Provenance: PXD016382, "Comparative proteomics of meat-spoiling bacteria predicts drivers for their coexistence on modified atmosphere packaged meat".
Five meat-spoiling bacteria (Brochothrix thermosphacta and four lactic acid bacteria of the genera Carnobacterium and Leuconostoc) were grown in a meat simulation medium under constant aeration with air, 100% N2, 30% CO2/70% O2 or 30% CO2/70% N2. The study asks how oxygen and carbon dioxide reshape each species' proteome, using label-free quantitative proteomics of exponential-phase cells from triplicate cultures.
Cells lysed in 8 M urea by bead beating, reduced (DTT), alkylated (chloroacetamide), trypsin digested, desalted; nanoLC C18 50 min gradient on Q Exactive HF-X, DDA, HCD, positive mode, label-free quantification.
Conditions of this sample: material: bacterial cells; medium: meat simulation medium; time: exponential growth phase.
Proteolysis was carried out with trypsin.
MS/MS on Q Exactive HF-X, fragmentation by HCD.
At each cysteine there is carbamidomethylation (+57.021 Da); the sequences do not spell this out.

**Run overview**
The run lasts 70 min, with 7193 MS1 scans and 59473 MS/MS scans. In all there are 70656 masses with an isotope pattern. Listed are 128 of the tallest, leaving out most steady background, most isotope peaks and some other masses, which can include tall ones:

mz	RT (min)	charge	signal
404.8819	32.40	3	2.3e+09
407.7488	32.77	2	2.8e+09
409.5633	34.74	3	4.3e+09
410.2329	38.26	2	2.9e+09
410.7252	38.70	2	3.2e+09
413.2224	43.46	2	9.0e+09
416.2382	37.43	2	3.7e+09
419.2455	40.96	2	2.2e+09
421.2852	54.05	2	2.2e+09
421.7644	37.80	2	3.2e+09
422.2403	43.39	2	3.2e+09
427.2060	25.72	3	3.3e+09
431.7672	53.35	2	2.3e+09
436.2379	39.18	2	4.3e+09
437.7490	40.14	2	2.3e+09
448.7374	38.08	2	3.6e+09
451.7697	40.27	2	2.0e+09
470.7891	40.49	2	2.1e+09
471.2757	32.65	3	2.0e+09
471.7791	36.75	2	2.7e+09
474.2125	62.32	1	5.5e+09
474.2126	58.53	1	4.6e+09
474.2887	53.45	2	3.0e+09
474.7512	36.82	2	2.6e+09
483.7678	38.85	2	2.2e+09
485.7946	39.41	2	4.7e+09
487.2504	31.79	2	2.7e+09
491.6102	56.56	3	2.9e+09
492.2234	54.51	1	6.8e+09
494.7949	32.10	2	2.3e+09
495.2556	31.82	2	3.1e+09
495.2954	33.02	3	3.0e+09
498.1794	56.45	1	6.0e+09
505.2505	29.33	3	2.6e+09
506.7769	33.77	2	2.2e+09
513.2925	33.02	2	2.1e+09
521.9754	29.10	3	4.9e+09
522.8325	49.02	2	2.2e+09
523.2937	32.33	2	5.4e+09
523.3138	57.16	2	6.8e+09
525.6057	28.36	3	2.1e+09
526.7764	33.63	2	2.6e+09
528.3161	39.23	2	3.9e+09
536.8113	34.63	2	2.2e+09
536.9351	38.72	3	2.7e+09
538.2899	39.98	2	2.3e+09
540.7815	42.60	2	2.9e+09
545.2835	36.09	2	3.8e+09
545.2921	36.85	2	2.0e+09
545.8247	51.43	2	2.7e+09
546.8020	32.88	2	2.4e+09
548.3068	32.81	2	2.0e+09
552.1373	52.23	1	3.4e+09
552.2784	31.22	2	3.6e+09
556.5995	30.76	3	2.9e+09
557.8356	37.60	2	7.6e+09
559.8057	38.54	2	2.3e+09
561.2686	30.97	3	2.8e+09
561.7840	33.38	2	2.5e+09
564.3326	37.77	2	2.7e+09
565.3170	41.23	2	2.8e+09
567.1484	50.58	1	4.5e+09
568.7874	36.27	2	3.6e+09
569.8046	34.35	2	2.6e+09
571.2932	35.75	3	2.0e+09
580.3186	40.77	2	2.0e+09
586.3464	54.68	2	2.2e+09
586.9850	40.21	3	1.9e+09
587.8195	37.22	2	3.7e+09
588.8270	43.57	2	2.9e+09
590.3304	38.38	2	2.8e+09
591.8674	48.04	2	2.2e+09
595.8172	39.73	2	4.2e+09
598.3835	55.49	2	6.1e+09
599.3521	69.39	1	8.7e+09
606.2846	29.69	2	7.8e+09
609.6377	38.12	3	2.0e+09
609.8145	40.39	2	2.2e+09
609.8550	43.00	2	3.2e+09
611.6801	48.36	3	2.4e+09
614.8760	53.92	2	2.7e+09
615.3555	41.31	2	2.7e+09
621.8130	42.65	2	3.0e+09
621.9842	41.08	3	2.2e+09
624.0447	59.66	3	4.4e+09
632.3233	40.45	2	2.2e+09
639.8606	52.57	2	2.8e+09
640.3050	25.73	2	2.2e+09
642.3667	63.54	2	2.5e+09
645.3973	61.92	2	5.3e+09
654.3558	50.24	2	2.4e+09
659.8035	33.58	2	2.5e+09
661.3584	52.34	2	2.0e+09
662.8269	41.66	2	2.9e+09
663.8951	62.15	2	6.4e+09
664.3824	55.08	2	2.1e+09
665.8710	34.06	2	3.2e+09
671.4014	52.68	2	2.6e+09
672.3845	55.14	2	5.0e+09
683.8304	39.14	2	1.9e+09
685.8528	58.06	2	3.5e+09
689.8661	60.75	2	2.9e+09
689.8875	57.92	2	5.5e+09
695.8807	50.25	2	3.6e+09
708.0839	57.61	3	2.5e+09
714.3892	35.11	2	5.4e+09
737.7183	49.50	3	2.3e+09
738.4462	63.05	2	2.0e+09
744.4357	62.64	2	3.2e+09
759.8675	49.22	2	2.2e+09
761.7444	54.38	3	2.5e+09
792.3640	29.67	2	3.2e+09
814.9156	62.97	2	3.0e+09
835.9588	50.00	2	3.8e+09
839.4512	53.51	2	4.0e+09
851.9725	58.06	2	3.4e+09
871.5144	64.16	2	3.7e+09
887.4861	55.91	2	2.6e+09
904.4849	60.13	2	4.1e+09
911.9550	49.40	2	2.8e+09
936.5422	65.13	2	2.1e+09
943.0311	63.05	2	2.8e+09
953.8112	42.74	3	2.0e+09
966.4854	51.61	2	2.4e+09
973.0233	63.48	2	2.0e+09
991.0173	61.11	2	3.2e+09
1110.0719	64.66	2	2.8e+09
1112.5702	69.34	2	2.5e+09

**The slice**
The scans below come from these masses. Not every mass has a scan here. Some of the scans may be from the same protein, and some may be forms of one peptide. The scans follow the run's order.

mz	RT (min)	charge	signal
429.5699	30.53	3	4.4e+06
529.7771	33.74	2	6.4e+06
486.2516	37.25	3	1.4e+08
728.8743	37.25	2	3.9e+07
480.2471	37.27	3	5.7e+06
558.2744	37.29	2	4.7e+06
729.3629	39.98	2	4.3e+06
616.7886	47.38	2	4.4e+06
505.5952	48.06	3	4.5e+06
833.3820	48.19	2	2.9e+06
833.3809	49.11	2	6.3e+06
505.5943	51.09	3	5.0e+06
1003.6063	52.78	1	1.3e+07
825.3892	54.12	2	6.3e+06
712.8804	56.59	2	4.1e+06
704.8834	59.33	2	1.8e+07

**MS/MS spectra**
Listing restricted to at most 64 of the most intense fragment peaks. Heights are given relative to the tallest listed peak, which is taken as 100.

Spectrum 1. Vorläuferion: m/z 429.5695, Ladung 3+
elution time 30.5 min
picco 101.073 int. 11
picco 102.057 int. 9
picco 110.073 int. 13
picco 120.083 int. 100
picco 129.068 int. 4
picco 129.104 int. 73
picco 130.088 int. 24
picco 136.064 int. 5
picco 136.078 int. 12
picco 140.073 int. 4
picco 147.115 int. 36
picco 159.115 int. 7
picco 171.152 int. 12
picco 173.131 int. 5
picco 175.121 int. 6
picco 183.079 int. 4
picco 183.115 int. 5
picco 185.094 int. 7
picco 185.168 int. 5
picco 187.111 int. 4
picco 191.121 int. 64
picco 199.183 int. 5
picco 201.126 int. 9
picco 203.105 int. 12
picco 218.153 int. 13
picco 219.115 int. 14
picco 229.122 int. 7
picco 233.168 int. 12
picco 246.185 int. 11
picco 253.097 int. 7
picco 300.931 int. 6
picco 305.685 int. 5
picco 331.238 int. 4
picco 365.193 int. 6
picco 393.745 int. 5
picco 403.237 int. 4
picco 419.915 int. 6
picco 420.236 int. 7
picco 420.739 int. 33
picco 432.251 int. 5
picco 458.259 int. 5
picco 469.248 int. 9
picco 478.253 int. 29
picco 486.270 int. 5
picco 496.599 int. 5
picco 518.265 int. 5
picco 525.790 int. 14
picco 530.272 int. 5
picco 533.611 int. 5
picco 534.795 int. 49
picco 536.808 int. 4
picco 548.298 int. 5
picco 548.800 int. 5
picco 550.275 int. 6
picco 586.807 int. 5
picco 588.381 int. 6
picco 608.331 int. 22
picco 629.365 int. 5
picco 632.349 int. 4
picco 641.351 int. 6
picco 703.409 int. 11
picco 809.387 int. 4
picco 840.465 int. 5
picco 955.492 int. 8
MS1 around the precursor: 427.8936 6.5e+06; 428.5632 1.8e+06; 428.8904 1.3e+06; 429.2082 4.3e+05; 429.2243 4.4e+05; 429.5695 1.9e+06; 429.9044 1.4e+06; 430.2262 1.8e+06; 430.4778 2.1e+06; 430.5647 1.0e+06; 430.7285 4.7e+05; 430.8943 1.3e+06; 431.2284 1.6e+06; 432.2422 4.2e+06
Assignment: AFIN(deam)HDKELAK
ID confidence: 0.99
Also possible: none found
Ions assigned: 102.057 (imm. E) | 110.073 (imm. H) | 120.083 (imm. F) | 129.104 (y(1)-H2O) | 130.088 (y(1)-NH3) | 147.115 (y(1)) | 191.121 (a(2)) | 201.126 (y(2)-NH3) | 218.153 (y(2)) | 219.115 (b(2)) | 229.122 (int IN(deam)) | 253.097 (int N(deam)H) | 331.238 (y(3)) | 420.739 (y(7)++) | 469.248 (y(8)-H2O++) | 478.253 (y(8)++) | 525.790 (y(9)-H2O++) | 534.795 (y(9)++) | 588.381 (y(5)) | 608.331 (y(10)++) | 703.409 (y(6)) | 840.465 (y(7)) | 955.492 (y(8))

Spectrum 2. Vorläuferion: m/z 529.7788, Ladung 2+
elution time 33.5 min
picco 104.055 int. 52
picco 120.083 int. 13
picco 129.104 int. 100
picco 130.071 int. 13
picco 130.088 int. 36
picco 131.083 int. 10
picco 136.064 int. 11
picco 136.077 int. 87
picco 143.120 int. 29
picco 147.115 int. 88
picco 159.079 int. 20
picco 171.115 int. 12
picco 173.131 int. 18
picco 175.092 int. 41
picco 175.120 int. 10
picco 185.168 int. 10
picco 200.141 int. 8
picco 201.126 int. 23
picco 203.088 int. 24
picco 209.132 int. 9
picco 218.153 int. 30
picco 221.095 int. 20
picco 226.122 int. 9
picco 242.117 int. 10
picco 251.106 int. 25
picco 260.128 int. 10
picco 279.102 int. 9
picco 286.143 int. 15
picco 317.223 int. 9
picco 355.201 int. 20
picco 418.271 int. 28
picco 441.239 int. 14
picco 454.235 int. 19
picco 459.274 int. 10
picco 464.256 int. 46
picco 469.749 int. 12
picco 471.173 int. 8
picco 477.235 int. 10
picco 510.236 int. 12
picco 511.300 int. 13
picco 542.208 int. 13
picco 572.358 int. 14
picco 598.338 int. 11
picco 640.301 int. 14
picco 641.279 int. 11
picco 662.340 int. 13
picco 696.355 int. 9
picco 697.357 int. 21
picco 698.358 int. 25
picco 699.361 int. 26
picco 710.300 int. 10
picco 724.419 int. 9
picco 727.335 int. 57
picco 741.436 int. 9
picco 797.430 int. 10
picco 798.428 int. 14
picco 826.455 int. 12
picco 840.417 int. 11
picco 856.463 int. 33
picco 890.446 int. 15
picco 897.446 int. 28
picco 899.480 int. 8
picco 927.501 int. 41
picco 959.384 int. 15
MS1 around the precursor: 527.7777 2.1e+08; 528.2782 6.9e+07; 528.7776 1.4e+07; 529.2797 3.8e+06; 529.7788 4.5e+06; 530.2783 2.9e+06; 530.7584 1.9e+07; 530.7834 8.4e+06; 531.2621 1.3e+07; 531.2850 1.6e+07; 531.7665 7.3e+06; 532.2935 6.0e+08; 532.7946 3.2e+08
Assignment: MADH(ox)AVSIAK
ID confidence: 0.90
Also possible: none found
Ions assigned: 104.055 (imm. M) | 129.104 (y(1)-H2O) | 130.088 (y(1)-NH3) | 147.115 (y(1)) | 175.092 (a(2)) | 200.141 (y(2)-H2O) | 201.126 (y(2)-NH3) | 203.088 (b(2)) | 218.153 (y(2)) | 418.271 (y(4)) | 464.256 (y(9)++) | 471.173 (b(4)) | 542.208 (b(5)) | 641.279 (b(6)) | 710.300 (b(7)-H2O) | 741.436 (y(7)) | 856.463 (y(8)) | 927.501 (y(9))

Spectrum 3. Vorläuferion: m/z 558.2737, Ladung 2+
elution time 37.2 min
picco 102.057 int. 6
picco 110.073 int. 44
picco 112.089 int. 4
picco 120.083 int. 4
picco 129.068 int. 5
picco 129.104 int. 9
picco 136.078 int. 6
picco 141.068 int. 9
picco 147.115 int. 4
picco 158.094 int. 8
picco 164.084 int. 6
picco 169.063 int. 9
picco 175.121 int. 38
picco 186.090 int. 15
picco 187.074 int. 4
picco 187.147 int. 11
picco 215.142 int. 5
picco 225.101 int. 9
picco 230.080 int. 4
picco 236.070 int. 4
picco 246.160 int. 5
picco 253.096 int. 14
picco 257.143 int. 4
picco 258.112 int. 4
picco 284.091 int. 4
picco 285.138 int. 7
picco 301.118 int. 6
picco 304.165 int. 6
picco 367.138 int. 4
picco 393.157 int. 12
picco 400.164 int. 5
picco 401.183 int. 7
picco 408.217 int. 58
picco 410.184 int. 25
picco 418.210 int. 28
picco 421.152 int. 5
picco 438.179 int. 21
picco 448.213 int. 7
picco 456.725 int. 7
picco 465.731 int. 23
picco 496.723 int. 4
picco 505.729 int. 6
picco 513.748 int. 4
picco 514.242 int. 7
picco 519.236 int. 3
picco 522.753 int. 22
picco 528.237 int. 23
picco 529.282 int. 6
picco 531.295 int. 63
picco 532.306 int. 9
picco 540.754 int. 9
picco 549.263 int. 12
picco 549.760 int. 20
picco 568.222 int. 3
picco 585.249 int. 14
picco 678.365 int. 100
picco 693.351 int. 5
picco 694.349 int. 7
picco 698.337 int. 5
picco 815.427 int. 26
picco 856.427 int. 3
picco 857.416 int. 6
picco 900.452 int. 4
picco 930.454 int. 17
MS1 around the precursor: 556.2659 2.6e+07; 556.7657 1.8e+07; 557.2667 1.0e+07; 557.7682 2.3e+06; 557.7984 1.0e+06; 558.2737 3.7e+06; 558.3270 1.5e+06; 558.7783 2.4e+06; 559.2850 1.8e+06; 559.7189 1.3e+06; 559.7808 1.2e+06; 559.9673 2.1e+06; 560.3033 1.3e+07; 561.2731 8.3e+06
Assignment: ANDHFINER
ID confidence: 0.99
Also possible: none found
Ions assigned: 102.057 (imm. E) | 110.073 (imm. H) | 112.089 (imm. R-NH3) | 120.083 (imm. F) | 158.094 (a(2)) | 169.063 (b(2)-NH3) | 175.121 (y(1)) | 186.090 (b(2)) | 225.101 (int DH-CO) | 230.080 (int ND) | 253.096 (int DH) | 257.143 (y(4)-H2O++) | 284.091 (b(3)-NH3) | 285.138 (int HF) | 301.118 (b(3)) | 304.165 (y(2)) | 367.138 (int NDH) | 400.164 (int DHF) | 401.183 (y(3)-NH3) | 408.217 (y(6)++) | 410.184 (a(4)) | 418.210 (y(3)) | 421.152 (b(4)-NH3) | 438.179 (b(4)) | 456.725 (y(7)-H2O++) | 465.731 (y(7)++) | 513.748 (y(8)-H2O++) | 514.242 (y(8)-NH3++) | 522.753 (y(8)++) | 531.295 (y(4)) | 549.263 (parent-H2O++) | 549.760 (parent-NH3++) | 568.222 (b(5)-NH3) | 585.249 (b(5)) | 678.365 (y(5)) | 698.337 (b(6)) | 815.427 (y(6)) | 930.454 (y(7))

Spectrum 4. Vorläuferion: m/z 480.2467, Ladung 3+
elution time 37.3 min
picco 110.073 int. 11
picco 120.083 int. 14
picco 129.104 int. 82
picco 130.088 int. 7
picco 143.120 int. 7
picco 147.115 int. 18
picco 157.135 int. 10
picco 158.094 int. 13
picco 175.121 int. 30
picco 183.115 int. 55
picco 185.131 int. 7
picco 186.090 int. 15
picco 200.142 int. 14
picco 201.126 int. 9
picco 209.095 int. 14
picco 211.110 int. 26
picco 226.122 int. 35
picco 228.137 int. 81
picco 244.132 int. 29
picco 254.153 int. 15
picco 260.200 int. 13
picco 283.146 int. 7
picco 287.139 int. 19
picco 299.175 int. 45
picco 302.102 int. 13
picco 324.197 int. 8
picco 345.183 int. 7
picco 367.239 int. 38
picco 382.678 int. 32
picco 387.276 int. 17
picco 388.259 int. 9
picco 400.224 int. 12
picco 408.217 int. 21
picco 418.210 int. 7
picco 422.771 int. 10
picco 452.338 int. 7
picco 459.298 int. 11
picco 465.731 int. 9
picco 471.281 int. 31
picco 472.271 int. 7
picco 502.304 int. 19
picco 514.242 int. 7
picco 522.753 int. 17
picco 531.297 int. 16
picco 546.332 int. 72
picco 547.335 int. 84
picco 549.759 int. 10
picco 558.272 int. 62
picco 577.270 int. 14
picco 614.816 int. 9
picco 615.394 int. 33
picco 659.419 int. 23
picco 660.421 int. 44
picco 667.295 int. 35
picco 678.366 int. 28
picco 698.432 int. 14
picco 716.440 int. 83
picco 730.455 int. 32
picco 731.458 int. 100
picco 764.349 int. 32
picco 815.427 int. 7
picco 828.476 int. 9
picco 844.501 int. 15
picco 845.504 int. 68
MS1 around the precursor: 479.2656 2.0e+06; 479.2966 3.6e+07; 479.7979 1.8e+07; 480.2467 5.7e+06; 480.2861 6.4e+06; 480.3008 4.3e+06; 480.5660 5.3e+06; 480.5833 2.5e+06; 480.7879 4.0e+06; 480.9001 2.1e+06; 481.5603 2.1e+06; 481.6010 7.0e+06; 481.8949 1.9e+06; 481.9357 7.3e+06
Compared with scan 3, this peptide measures about 323.19 Da heavier. The two peak together, so the shorter may have broken off the longer in the ion source. Shared peaks include that scan's y(1), y(3), y(4), y(5), y(6), y(6)++, y(7)++ and y(8)++.
Assignment: (pyro)-EVIANDHFINER
ID confidence: 0.75
Also possible: none found
Ions assigned: 110.073 (imm. H) | 120.083 (imm. F) | 158.094 (y(1)-NH3) | 175.121 (y(1)) | 183.115 (a(2)) | 211.110 (b(2)) | 287.139 (y(2)-NH3) | 299.175 (int IAN) | 324.197 (b(3)) | 408.217 (y(6)++) | 418.210 (y(3)) | 465.731 (y(7)++) | 514.242 (y(8)-NH3++) | 522.753 (y(8)++) | 531.297 (y(4)) | 549.759 (y(9)-NH3++) | 558.272 (y(9)++) | 614.816 (y(10)++) | 678.366 (y(5)) | 815.427 (y(6))

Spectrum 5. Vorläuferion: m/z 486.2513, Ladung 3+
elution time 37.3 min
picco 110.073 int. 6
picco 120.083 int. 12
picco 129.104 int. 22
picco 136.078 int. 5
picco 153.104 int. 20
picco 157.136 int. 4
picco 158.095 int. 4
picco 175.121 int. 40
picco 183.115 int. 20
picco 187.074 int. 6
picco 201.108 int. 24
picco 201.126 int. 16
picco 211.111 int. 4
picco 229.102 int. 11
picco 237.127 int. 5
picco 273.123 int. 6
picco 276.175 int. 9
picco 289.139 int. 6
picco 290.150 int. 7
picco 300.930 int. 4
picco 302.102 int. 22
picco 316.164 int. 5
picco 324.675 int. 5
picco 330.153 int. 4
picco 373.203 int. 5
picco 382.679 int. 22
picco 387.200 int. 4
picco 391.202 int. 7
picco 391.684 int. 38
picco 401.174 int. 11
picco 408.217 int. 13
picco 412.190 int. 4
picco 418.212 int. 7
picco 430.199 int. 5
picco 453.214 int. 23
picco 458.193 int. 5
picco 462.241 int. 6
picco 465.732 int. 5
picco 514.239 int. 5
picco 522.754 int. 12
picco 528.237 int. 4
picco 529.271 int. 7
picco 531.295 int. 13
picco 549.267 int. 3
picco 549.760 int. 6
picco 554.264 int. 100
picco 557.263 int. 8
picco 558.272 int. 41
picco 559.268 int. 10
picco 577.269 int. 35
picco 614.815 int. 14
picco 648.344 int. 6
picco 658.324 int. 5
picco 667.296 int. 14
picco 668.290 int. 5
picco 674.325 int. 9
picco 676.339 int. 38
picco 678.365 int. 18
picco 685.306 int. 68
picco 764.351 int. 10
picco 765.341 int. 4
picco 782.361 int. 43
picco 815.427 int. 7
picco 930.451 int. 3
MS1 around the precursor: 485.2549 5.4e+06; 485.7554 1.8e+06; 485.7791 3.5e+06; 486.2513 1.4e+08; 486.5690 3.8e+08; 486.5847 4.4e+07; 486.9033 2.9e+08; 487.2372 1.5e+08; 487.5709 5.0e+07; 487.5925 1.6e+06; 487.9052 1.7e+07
Compared with scan 3, this peptide measures about 341.20 Da heavier. Recurring here: scan 3's y(3), y(4), y(5), y(6), y(6)++, y(7), y(7)++ and y(8)++.
Assignment: EVIANDHFINER
ID confidence: 0.99
Also possible: none found
Ions assigned: 110.073 (imm. H) | 120.083 (imm. F) | 158.095 (y(1)-NH3) | 175.121 (y(1)) | 201.126 (a(2)) | 211.111 (b(2)-H2O) | 408.217 (y(6)++) | 418.212 (y(3)) | 465.732 (y(7)++) | 514.239 (y(8)-NH3++) | 522.754 (y(8)++) | 531.295 (y(4)) | 549.267 (y(9)-H2O++) | 549.760 (y(9)-NH3++) | 558.272 (y(9)++) | 614.815 (y(10)++) | 678.365 (y(5)) | 815.427 (y(6)) | 930.451 (y(7))
Probable co-eluting peptide: FKDADVPMTYDR (3+), giving 276.175 (b(2)) | 290.150 (y(2)) | 391.202 (b(3)) | 453.214 (y(3)) | 462.241 (b(4)) | 554.264 (y(4)) | 577.269 (b(5)) | 676.339 (b(6)) | 685.306 (y(5)) | 782.361 (y(6))

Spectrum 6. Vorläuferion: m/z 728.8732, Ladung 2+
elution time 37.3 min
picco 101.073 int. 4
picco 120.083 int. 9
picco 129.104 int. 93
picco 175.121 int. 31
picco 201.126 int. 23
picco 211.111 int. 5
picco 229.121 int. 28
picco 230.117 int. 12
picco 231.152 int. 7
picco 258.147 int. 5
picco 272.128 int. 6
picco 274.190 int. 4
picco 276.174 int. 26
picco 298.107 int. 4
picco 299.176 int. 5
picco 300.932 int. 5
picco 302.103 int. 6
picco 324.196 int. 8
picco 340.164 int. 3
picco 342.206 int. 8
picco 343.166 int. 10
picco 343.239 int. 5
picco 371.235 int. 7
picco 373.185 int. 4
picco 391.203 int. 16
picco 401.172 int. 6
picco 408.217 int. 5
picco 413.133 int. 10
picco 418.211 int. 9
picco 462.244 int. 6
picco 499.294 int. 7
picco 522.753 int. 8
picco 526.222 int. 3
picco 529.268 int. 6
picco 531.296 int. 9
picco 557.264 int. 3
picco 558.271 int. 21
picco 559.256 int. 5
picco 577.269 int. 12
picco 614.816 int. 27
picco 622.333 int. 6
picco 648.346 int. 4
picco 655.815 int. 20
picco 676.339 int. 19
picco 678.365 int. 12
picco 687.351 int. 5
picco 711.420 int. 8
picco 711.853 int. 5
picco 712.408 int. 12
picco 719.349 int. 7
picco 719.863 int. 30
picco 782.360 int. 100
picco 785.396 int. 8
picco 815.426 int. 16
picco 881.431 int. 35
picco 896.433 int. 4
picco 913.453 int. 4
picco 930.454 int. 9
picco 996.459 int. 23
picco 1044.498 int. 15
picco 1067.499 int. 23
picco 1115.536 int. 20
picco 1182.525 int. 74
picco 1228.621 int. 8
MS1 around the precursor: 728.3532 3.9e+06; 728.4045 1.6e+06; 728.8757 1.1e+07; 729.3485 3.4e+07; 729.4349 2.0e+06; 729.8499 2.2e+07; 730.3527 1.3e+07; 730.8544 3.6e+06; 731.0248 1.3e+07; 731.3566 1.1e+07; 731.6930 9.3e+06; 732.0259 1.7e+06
The same neutral mass as scan 5, at another charge and at about the same time. Recurring here: that scan's y(4), y(5), y(6), y(6)++, y(7), y(8)++, y(9)++ and y(10)++.
Assignment: EVIANDHFINER
ID confidence: 0.99
Also possible: none found
Ions assigned: 120.083 (imm. F) | 175.121 (y(1)) | 201.126 (a(2)) | 211.111 (b(2)-H2O) | 229.121 (b(2)) | 299.176 (int IAN) | 324.196 (b(3)-H2O) | 342.206 (b(3)) | 408.217 (y(6)++) | 418.211 (y(3)) | 522.753 (y(8)++) | 531.296 (y(4)) | 558.271 (y(9)++) | 614.816 (y(10)++) | 678.365 (y(5)) | 719.863 (parent-H2O++) | 815.426 (y(6)) | 930.454 (y(7)) | 1044.498 (y(8)) | 1115.536 (y(9)) | 1228.621 (y(10))
Probable co-eluting peptide: FKDADVPMTYDR (2+), giving 276.174 (b(2)) | 391.203 (b(3)) | 462.244 (b(4)) | 577.269 (b(5)) | 676.339 (b(6)) | 782.360 (y(6)) | 881.431 (y(7)) | 996.459 (y(8)) | 1067.499 (y(9)) | 1182.525 (y(10))

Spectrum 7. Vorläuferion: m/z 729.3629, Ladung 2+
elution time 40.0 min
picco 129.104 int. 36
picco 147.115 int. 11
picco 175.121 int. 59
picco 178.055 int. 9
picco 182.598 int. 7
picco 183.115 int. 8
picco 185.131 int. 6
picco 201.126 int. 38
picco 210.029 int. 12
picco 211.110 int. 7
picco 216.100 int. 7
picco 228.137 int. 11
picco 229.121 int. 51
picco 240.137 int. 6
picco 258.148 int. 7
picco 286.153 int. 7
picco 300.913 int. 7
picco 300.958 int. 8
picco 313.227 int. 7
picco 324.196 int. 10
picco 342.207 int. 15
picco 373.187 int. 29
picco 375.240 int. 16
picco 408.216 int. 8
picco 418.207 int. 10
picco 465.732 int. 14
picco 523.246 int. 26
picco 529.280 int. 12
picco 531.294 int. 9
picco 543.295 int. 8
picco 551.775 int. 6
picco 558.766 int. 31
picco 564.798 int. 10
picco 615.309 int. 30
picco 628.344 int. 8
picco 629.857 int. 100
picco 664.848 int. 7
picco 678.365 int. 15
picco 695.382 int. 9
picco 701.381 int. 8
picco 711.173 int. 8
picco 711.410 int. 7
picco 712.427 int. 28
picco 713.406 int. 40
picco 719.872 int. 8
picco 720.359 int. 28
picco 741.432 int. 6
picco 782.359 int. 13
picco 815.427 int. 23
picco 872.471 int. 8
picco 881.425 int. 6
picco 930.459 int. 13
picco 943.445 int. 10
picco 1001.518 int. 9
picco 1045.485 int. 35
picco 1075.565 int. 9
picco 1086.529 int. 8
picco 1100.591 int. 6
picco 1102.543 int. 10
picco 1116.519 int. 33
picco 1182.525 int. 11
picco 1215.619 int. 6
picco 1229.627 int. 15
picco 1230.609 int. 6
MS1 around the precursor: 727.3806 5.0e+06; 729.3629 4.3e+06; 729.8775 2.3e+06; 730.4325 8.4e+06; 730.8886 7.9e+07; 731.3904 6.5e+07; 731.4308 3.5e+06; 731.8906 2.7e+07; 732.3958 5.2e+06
Against scan 5, the neutral mass is about 0.98 Da heavier. The peaks in common include scan 5's y(1), y(3), y(4), y(5), y(6), y(6)++, y(7) and y(7)++. Shifted by that mass, divided by the ion's charge: scan 5's y(8)++ to 523.246, y(9)++ to 558.766, y(10)++ to 615.309.
Assignment: EVIAN(deam)DHFINER
ID confidence: 0.99
Also possible: none found
Ions assigned: 175.121 (y(1)) | 185.131 (int IA) | 201.126 (a(2)) | 211.110 (b(2)-H2O) | 228.137 (int IN) | 229.121 (b(2)) | 286.153 (y(2)-H2O) | 324.196 (b(3)-H2O) | 342.207 (b(3)) | 408.216 (y(6)++) | 418.207 (y(3)) | 465.732 (y(7)++) | 523.246 (y(8)++) | 531.294 (y(4)) | 558.766 (y(9)++) | 615.309 (y(10)++) | 664.848 (y(11)++) | 678.365 (y(5)) | 720.359 (parent-H2O++) | 815.427 (y(6)) | 930.459 (y(7)) | 1045.485 (y(8)) | 1116.519 (y(9))

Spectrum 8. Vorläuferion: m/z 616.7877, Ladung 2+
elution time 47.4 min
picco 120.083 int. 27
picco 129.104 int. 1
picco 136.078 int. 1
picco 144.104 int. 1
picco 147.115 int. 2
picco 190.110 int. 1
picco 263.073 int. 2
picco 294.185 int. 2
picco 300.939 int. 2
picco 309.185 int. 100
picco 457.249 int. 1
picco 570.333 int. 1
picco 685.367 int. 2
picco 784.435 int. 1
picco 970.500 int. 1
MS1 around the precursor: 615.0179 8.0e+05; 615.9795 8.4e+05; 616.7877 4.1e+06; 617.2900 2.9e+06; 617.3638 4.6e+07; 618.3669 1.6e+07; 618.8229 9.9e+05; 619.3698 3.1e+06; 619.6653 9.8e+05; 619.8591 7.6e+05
Assignment: M(ox)DGEVDLYFK
ID confidence: 0.99
Also possible: none found
Ions assigned: 120.083 (imm. F) | 129.104 (y(1)-H2O) | 136.078 (imm. Y) | 147.115 (y(1)) | 263.073 (b(2)) | 294.185 (y(2)) | 457.249 (y(3)) | 570.333 (y(4)) | 685.367 (y(5)) | 784.435 (y(6)) | 970.500 (y(8))

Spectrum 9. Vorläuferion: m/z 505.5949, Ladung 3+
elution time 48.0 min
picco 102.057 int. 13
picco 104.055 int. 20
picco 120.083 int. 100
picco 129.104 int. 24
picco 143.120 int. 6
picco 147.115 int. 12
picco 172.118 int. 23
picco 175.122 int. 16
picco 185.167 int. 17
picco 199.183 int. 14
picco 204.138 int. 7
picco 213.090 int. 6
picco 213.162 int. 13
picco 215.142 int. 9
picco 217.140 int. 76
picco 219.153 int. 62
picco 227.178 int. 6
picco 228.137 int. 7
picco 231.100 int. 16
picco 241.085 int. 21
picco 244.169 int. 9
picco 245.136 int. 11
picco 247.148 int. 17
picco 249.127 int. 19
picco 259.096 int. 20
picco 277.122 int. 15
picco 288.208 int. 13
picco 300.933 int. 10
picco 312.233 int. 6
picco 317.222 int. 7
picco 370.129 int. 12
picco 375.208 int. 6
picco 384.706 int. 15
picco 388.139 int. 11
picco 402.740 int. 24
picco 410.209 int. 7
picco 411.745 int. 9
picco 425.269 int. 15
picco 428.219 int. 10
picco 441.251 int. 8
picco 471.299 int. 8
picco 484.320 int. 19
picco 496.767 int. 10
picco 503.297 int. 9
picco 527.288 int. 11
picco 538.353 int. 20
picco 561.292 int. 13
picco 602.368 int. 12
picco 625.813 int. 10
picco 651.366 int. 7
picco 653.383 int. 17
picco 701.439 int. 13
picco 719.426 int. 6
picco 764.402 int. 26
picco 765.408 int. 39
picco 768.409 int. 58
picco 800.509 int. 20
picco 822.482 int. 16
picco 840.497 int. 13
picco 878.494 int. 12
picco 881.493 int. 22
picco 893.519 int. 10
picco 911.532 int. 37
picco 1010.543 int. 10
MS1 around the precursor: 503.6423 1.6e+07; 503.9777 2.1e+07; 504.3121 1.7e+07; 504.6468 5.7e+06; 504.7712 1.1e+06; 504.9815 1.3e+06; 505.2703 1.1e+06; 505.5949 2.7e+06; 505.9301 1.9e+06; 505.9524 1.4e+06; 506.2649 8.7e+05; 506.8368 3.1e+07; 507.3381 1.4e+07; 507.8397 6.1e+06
Assignment: VFEEELN(deam)DLHLR
ID confidence: 0.99
Also possible: none found
Ions assigned: 102.057 (imm. E) | 120.083 (imm. F) | 175.122 (y(1)) | 219.153 (a(2)) | 247.148 (b(2)) | 288.208 (y(2)) | 370.129 (int EEE-H2O) | 384.706 (y(6)++) | 388.139 (int EEE) | 425.269 (y(3)) | 441.251 (y(7)++) | 496.767 (y(8)-H2O++) | 538.353 (y(4)) | 561.292 (y(9)-H2O++) | 625.813 (y(10)-H2O++) | 653.383 (y(5)) | 768.409 (y(6)) | 881.493 (y(7)) | 1010.543 (y(8))

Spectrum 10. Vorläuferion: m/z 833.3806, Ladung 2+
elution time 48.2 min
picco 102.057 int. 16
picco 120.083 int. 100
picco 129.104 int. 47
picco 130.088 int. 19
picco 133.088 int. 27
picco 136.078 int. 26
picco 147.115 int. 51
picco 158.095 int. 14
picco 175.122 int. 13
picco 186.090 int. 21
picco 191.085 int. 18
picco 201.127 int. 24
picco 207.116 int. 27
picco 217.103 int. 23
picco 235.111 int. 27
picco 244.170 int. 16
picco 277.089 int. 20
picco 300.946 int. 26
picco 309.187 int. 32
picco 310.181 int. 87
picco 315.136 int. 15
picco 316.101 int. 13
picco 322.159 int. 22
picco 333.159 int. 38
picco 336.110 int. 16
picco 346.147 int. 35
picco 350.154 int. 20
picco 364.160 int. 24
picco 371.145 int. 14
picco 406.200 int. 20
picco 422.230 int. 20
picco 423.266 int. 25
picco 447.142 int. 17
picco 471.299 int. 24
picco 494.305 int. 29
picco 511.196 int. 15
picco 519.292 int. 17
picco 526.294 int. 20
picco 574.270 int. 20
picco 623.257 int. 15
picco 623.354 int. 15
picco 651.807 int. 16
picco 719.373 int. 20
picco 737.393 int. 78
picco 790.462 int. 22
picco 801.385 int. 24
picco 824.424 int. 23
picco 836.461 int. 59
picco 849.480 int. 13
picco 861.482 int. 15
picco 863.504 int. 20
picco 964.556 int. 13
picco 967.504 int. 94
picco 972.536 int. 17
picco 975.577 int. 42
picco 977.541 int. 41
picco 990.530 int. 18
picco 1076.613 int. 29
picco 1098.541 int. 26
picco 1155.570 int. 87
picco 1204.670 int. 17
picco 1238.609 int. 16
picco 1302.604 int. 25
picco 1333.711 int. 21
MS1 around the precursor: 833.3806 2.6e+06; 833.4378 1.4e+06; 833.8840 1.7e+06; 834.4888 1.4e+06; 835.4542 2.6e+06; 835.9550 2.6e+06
Assignment: FSEM(ox)GMMVNEAIYK
ID confidence: 0.99
Also possible: none found
Ions assigned: 102.057 (imm. E) | 120.083 (imm. F) | 129.104 (y(1)-H2O) | 130.088 (y(1)-NH3) | 136.078 (imm. Y) | 147.115 (y(1)) | 207.116 (a(2)) | 217.103 (b(2)-H2O) | 235.111 (b(2)) | 277.089 (int EM(ox)) | 310.181 (y(2)) | 315.136 (int NEA) | 336.110 (int M(ox)GM) | 346.147 (b(3)-H2O) | 364.160 (b(3)) | 423.266 (y(3)) | 494.305 (y(4)) | 511.196 (b(4)) | 623.354 (y(5)) | 651.807 (y(11)++) | 737.393 (y(6)) | 801.385 (parent-CH4SO++) | 836.461 (y(7)) | 967.504 (y(8)) | 1098.541 (y(9)) | 1155.570 (y(10)) | 1238.609 (y(11)-CH4SO) | 1302.604 (y(11))
Probable co-eluting peptide: NAFEQVNSGLALSSTK (2+), giving 186.090 (b(2)) | 333.159 (b(3)) | 422.230 (y(4)) | 977.541 (y(10)) | 1076.613 (y(11)) | 1204.670 (y(12)) | 1333.711 (y(13))

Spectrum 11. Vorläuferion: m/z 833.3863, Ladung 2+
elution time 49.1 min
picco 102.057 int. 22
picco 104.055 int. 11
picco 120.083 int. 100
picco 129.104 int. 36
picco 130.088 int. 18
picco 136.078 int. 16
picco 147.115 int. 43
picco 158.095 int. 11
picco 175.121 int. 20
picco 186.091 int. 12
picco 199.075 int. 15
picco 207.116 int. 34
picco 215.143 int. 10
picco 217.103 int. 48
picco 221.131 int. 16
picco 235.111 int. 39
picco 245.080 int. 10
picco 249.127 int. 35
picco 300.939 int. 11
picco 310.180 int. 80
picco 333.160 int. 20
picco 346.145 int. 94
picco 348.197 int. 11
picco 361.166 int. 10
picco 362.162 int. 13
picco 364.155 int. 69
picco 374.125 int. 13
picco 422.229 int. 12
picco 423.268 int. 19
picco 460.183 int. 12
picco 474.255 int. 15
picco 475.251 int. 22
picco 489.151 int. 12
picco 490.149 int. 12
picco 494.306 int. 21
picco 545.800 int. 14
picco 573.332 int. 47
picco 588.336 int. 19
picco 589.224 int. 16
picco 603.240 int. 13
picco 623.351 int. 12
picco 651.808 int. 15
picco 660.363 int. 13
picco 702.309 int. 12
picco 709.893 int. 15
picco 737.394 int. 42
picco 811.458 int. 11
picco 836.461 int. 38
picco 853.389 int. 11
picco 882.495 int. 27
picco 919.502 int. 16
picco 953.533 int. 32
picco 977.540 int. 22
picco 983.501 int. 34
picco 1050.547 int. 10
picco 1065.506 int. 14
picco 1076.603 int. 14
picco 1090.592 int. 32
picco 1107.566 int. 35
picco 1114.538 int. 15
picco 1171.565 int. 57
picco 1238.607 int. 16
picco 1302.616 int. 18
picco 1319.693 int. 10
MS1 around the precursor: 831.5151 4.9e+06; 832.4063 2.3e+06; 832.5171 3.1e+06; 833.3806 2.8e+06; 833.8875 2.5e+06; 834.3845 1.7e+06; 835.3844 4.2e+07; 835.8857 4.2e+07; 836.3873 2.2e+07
Same precursor as scan 10. A modification may sit on another residue here, which would move the fragments between the two sites. Recurring here: scan 10's y(2), y(3), y(4), y(5), y(6), y(7), y(11) and y(11)++.
Assignment: FSEMGMM(ox)VNEAIYK
ID confidence: 0.90
Also possible: none found
Ions assigned: 102.057 (imm. E) | 104.055 (imm. M) | 120.083 (imm. F) | 129.104 (y(1)-H2O) | 130.088 (y(1)-NH3) | 136.078 (imm. Y) | 147.115 (y(1)) | 207.116 (a(2)) | 217.103 (b(2)-H2O) | 235.111 (b(2)) | 310.180 (y(2)) | 346.145 (b(3)-H2O) | 348.197 (int AIY) | 364.155 (b(3)) | 423.268 (y(3)) | 494.306 (y(4)) | 623.351 (y(5)) | 651.808 (y(11)++) | 737.394 (y(6)) | 836.461 (y(7)) | 919.502 (y(8)-CH4SO) | 983.501 (y(8)) | 1050.547 (y(9)-CH4SO) | 1107.566 (y(10)-CH4SO) | 1114.538 (y(9)) | 1171.565 (y(10)) | 1238.607 (y(11)-CH4SO) | 1302.616 (y(11))

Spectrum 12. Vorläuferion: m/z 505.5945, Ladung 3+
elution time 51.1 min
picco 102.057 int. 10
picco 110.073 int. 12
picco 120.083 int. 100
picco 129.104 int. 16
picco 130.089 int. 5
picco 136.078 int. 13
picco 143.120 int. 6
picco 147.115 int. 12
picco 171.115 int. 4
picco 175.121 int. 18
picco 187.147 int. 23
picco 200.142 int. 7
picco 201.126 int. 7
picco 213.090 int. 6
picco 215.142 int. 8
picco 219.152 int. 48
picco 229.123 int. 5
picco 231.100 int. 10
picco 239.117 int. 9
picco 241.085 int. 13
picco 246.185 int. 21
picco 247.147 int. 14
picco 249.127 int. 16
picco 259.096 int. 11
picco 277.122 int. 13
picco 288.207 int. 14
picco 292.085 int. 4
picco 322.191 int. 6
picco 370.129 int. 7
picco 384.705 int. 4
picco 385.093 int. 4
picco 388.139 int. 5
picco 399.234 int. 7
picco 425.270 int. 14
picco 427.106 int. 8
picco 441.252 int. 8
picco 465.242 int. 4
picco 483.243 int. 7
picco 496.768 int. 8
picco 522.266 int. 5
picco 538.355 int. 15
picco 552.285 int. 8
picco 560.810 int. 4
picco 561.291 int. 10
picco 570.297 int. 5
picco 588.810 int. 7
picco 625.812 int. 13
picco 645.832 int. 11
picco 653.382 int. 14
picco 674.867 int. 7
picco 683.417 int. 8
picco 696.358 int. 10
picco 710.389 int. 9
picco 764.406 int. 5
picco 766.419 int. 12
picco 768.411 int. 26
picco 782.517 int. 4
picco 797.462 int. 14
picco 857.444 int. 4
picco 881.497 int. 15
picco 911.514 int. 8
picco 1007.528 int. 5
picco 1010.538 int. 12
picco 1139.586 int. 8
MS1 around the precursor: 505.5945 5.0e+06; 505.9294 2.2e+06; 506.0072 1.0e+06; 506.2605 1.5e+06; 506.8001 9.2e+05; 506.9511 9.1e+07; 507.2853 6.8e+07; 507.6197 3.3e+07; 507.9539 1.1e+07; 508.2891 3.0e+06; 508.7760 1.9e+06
The same precursor as scan 9, but 3 min later. Shared peaks include that scan's y(3), y(4), y(5), y(6), y(6)++, y(7), y(7)++ and y(8).
Assignment: VFEEELN(deam)DLHLR
ID confidence: 0.99
Also possible: none found
Ions assigned: 102.057 (imm. E) | 110.073 (imm. H) | 120.083 (imm. F) | 175.121 (y(1)) | 201.126 (int LN(deam)-CO) | 219.152 (a(2)) | 229.123 (int LN(deam)) | 231.100 (int EE-CO) | 241.085 (int EE-H2O) | 247.147 (b(2)) | 249.127 (int FE-CO) | 259.096 (int EE) | 277.122 (int FE) | 288.207 (y(2)) | 370.129 (int EEE-H2O) | 384.705 (y(6)++) | 388.139 (int EEE) | 425.270 (y(3)) | 441.252 (y(7)++) | 496.768 (y(8)-H2O++) | 538.355 (y(4)) | 561.291 (y(9)-H2O++) | 570.297 (y(9)++) | 625.812 (y(10)-H2O++) | 653.382 (y(5)) | 768.411 (y(6)) | 881.497 (y(7)) | 1010.538 (y(8)) | 1139.586 (y(9))

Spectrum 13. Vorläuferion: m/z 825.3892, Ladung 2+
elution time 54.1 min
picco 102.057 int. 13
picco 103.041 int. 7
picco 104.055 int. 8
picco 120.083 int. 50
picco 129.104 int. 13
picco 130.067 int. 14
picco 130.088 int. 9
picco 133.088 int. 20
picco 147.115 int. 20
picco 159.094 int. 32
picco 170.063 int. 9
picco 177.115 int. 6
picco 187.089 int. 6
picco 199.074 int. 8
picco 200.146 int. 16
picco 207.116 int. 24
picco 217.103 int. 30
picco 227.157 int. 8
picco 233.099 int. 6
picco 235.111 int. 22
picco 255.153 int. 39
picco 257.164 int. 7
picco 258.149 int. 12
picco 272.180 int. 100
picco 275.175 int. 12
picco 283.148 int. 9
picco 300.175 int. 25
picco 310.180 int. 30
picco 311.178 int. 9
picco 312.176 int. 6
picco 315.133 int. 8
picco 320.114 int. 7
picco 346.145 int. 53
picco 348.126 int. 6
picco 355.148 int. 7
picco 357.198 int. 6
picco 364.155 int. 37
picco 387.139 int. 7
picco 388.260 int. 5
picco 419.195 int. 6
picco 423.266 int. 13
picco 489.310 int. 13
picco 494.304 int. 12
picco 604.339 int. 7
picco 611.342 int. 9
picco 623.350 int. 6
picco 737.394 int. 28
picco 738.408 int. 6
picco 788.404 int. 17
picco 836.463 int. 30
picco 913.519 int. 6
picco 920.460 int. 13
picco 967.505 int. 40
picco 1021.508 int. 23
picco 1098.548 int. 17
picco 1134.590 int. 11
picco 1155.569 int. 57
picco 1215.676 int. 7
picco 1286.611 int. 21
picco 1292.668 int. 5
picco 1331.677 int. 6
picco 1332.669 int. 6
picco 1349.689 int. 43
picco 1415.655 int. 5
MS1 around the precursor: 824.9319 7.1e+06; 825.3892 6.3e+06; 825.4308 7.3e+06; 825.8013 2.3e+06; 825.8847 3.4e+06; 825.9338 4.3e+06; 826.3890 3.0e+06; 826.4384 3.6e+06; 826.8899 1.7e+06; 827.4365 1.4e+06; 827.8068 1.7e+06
Relative to scan 10, this peptide measures about 15.98 Da lighter. Recurring here: scan 10's y(3), y(4), y(5), y(6), y(7), y(8), y(9) and y(10). Shifted by that mass: scan 10's y(11) to 1286.611.
Assignment: FSEMGMMVNEAIYK
ID confidence: 0.90
Also possible: none found
Ions assigned: 102.057 (imm. E) | 104.055 (imm. M) | 120.083 (imm. F) | 129.104 (y(1)-H2O) | 130.088 (y(1)-NH3) | 147.115 (y(1)) | 207.116 (a(2)) | 217.103 (b(2)-H2O) | 235.111 (b(2)) | 310.180 (y(2)) | 315.133 (int NEA) | 320.114 (int MGM) | 346.145 (b(3)-H2O) | 348.126 (int SEM) | 364.155 (b(3)) | 423.266 (y(3)) | 494.304 (y(4)) | 623.350 (y(5)) | 737.394 (y(6)) | 836.463 (y(7)) | 967.505 (y(8)) | 1098.548 (y(9)) | 1155.569 (y(10)) | 1286.611 (y(11)) | 1415.655 (y(12))

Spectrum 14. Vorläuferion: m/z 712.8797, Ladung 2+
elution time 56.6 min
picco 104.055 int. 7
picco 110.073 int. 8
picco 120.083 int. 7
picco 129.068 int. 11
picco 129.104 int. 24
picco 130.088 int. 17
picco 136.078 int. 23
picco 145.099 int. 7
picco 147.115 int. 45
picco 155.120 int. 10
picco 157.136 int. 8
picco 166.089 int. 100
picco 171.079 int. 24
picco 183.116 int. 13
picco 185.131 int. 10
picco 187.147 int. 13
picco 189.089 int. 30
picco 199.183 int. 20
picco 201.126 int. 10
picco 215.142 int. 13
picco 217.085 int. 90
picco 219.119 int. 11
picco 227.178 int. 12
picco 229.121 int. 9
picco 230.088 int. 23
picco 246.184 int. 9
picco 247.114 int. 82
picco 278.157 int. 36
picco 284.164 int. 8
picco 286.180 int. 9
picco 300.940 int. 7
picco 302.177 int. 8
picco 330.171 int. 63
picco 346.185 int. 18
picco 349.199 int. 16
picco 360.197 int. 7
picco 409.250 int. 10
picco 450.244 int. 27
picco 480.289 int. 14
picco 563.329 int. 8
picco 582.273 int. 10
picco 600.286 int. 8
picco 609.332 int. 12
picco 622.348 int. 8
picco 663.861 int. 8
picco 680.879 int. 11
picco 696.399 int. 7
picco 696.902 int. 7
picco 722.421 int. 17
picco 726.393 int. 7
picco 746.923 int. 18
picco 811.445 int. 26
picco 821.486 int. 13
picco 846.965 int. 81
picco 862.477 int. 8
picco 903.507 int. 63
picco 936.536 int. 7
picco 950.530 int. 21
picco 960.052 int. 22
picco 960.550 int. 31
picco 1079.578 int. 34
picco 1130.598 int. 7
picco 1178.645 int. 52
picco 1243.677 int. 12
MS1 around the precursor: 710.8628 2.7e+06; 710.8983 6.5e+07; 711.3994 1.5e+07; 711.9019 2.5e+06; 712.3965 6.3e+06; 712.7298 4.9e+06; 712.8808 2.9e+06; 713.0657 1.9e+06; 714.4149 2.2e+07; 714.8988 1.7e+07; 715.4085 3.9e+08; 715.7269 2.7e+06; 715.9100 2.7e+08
Assignment: VM(ox)VEEVLEAYVK
ID confidence: 0.99
Also possible: none found
Ions assigned: 104.055 (imm. M) | 129.104 (y(1)-H2O) | 130.088 (y(1)-NH3) | 136.078 (imm. Y) | 147.115 (y(1)) | 183.116 (b(2)-CH4SO) | 219.119 (a(2)) | 246.184 (y(2)) | 247.114 (b(2)) | 346.185 (b(3)) | 409.250 (y(3)) | 480.289 (y(4)) | 609.332 (y(5)) | 680.879 (parent-CH4SO++) | 722.421 (y(6)) | 821.486 (y(7)) | 950.530 (y(8)) | 1079.578 (y(9)) | 1178.645 (y(10))

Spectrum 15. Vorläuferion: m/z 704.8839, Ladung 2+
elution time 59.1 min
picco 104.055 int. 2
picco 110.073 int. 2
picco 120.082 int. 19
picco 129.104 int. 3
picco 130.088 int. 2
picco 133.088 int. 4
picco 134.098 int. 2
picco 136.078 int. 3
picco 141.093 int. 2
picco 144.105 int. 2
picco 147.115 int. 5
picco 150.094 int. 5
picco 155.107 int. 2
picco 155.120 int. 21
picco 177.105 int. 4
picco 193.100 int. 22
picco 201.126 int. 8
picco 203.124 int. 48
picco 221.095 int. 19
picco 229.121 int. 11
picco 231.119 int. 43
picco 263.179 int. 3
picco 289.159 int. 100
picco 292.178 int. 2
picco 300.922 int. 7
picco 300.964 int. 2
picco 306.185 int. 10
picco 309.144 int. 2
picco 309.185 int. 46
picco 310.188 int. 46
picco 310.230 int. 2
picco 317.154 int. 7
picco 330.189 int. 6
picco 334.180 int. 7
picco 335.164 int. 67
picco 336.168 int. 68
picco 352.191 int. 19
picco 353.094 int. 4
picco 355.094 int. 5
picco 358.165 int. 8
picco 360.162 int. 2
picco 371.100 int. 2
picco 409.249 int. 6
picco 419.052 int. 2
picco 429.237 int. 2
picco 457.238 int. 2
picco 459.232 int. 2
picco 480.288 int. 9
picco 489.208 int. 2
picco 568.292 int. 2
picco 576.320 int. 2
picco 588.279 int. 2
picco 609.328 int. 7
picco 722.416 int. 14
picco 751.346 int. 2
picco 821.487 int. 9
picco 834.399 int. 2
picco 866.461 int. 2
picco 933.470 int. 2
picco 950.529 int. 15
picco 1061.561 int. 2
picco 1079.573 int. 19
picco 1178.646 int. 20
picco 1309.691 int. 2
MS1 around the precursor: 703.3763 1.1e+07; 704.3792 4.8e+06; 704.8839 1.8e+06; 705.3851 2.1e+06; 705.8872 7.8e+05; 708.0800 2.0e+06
Relative to scan 14, the neutral mass is about 15.99 Da lighter. Recurring here: scan 14's y(3), y(4), y(5), y(6), y(7), y(8), y(9) and y(10). Shifted by that mass: that scan's b(2) to 231.119, b(3) to 330.189.
Assignment: VMVEEVLEAYVK
ID confidence: 0.99
Also possible: none found
Ions assigned: 104.055 (imm. M) | 129.104 (y(1)-H2O) | 130.088 (y(1)-NH3) | 136.078 (imm. Y) | 147.115 (y(1)) | 203.124 (a(2)) | 231.119 (b(2)) | 330.189 (b(3)) | 334.180 (int AYV) | 358.165 (int VEE) | 360.162 (int MVE) | 409.249 (y(3)) | 457.238 (int VEEV) | 459.232 (b(4)) | 480.288 (y(4)) | 489.208 (int MVEE) | 588.279 (b(5)) | 609.328 (y(5)) | 722.416 (y(6)) | 821.487 (y(7)) | 950.529 (y(8)) | 1061.561 (y(9)-H2O) | 1079.573 (y(9)) | 1178.646 (y(10)) | 1309.691 (y(11))

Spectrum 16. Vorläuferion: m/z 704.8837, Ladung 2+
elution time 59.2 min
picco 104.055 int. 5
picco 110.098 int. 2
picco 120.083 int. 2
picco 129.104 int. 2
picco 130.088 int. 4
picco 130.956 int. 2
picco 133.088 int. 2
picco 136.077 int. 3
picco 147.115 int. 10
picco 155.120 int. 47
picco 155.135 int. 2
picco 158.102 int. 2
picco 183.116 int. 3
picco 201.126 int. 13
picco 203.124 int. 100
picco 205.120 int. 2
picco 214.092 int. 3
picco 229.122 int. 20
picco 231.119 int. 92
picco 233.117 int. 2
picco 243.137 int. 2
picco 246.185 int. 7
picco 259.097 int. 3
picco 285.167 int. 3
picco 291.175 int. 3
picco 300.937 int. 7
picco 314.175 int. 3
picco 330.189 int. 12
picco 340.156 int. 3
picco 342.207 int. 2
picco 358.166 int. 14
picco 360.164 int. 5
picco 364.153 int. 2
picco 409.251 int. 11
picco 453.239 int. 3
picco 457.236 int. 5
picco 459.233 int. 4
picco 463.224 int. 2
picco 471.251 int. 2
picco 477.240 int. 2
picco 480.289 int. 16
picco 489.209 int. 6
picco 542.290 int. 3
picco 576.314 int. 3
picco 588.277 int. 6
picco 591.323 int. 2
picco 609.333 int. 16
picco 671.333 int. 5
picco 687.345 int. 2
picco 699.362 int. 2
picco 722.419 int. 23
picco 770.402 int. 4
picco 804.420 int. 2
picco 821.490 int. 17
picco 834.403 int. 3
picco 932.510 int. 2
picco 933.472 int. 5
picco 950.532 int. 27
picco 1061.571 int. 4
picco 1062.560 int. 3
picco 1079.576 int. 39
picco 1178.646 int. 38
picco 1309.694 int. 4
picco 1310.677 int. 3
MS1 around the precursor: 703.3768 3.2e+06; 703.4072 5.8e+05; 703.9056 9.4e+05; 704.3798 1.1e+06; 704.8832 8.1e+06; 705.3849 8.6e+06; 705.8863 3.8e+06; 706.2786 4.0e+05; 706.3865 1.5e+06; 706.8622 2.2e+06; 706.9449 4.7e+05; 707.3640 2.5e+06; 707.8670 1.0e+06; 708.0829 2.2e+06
The same precursor as scan 15 and at about the same time. Recurring here: that scan's y(4), y(5), y(6), y(7), y(8), y(9), y(10) and y(11).
Assignment: VMVEEVLEAYVK
ID confidence: 0.99
Also possible: none found
Ions assigned: 104.055 (imm. M) | 129.104 (y(1)-H2O) | 130.088 (y(1)-NH3) | 136.077 (imm. Y) | 147.115 (y(1)) | 201.126 (int VE-CO) | 203.124 (a(2)) | 229.122 (int VE) | 231.119 (b(2)) | 243.137 (int LE) | 246.185 (y(2)) | 259.097 (int EE) | 314.175 (int LEA) | 330.189 (b(3)) | 340.156 (int VEE-H2O) | 342.207 (int EVL) | 358.166 (int VEE) | 360.164 (int MVE) | 364.153 (int EAY) | 409.251 (y(3)) | 457.236 (int VEEV) | 459.233 (b(4)) | 463.224 (int EAYV) | 471.251 (int EEVL) | 477.240 (int LEAY) | 480.289 (y(4)) | 489.209 (int MVEE) | 588.277 (b(5)) | 591.323 (y(5)-H2O) | 609.333 (y(5)) | 687.345 (b(6)) | 722.419 (y(6)) | 821.490 (y(7)) | 950.532 (y(8)) | 1061.571 (y(9)-H2O) | 1062.560 (y(9)-NH3) | 1079.576 (y(9)) | 1178.646 (y(10)) | 1309.694 (y(11))

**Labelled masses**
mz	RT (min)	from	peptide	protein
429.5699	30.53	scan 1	AFIN(deam)HDKELAK	phoU
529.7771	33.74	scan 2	MADH(ox)AVSIAK	phoU
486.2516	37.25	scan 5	EVIANDHFINER	phoU
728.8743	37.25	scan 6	EVIANDHFINER	phoU
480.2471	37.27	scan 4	(pyro)-EVIANDHFINER (uncertain)	phoU, if the peptide is right
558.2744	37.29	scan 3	ANDHFINER	phoU
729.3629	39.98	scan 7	EVIAN(deam)DHFINER	phoU
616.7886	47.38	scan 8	M(ox)DGEVDLYFK	phoU
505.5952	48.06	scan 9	VFEEELN(deam)DLHLR	phoU
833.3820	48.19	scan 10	FSEM(ox)GMMVNEAIYK	phoU
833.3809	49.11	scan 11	FSEMGMM(ox)VNEAIYK	phoU
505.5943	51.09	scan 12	VFEEELN(deam)DLHLR	phoU
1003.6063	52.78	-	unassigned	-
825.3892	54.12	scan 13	FSEMGMMVNEAIYK	phoU
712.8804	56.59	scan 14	VM(ox)VEEVLEAYVK	phoU
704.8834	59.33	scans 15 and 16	VMVEEVLEAYVK	phoU

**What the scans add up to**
- Scans 1, 2, 3, 5, 6, 7, 8, 9, 10, 11, 12, 13, 14, 15 and 16: 8 peptides of Phosphate-specific transport system accessory protein PhoU (phoU, A0A2R7ZYM6). These scans cover residues 4-29, 33-55, 93-102, 129-140 and 152-161 of its 222 residues. Scan 4 may belong here too.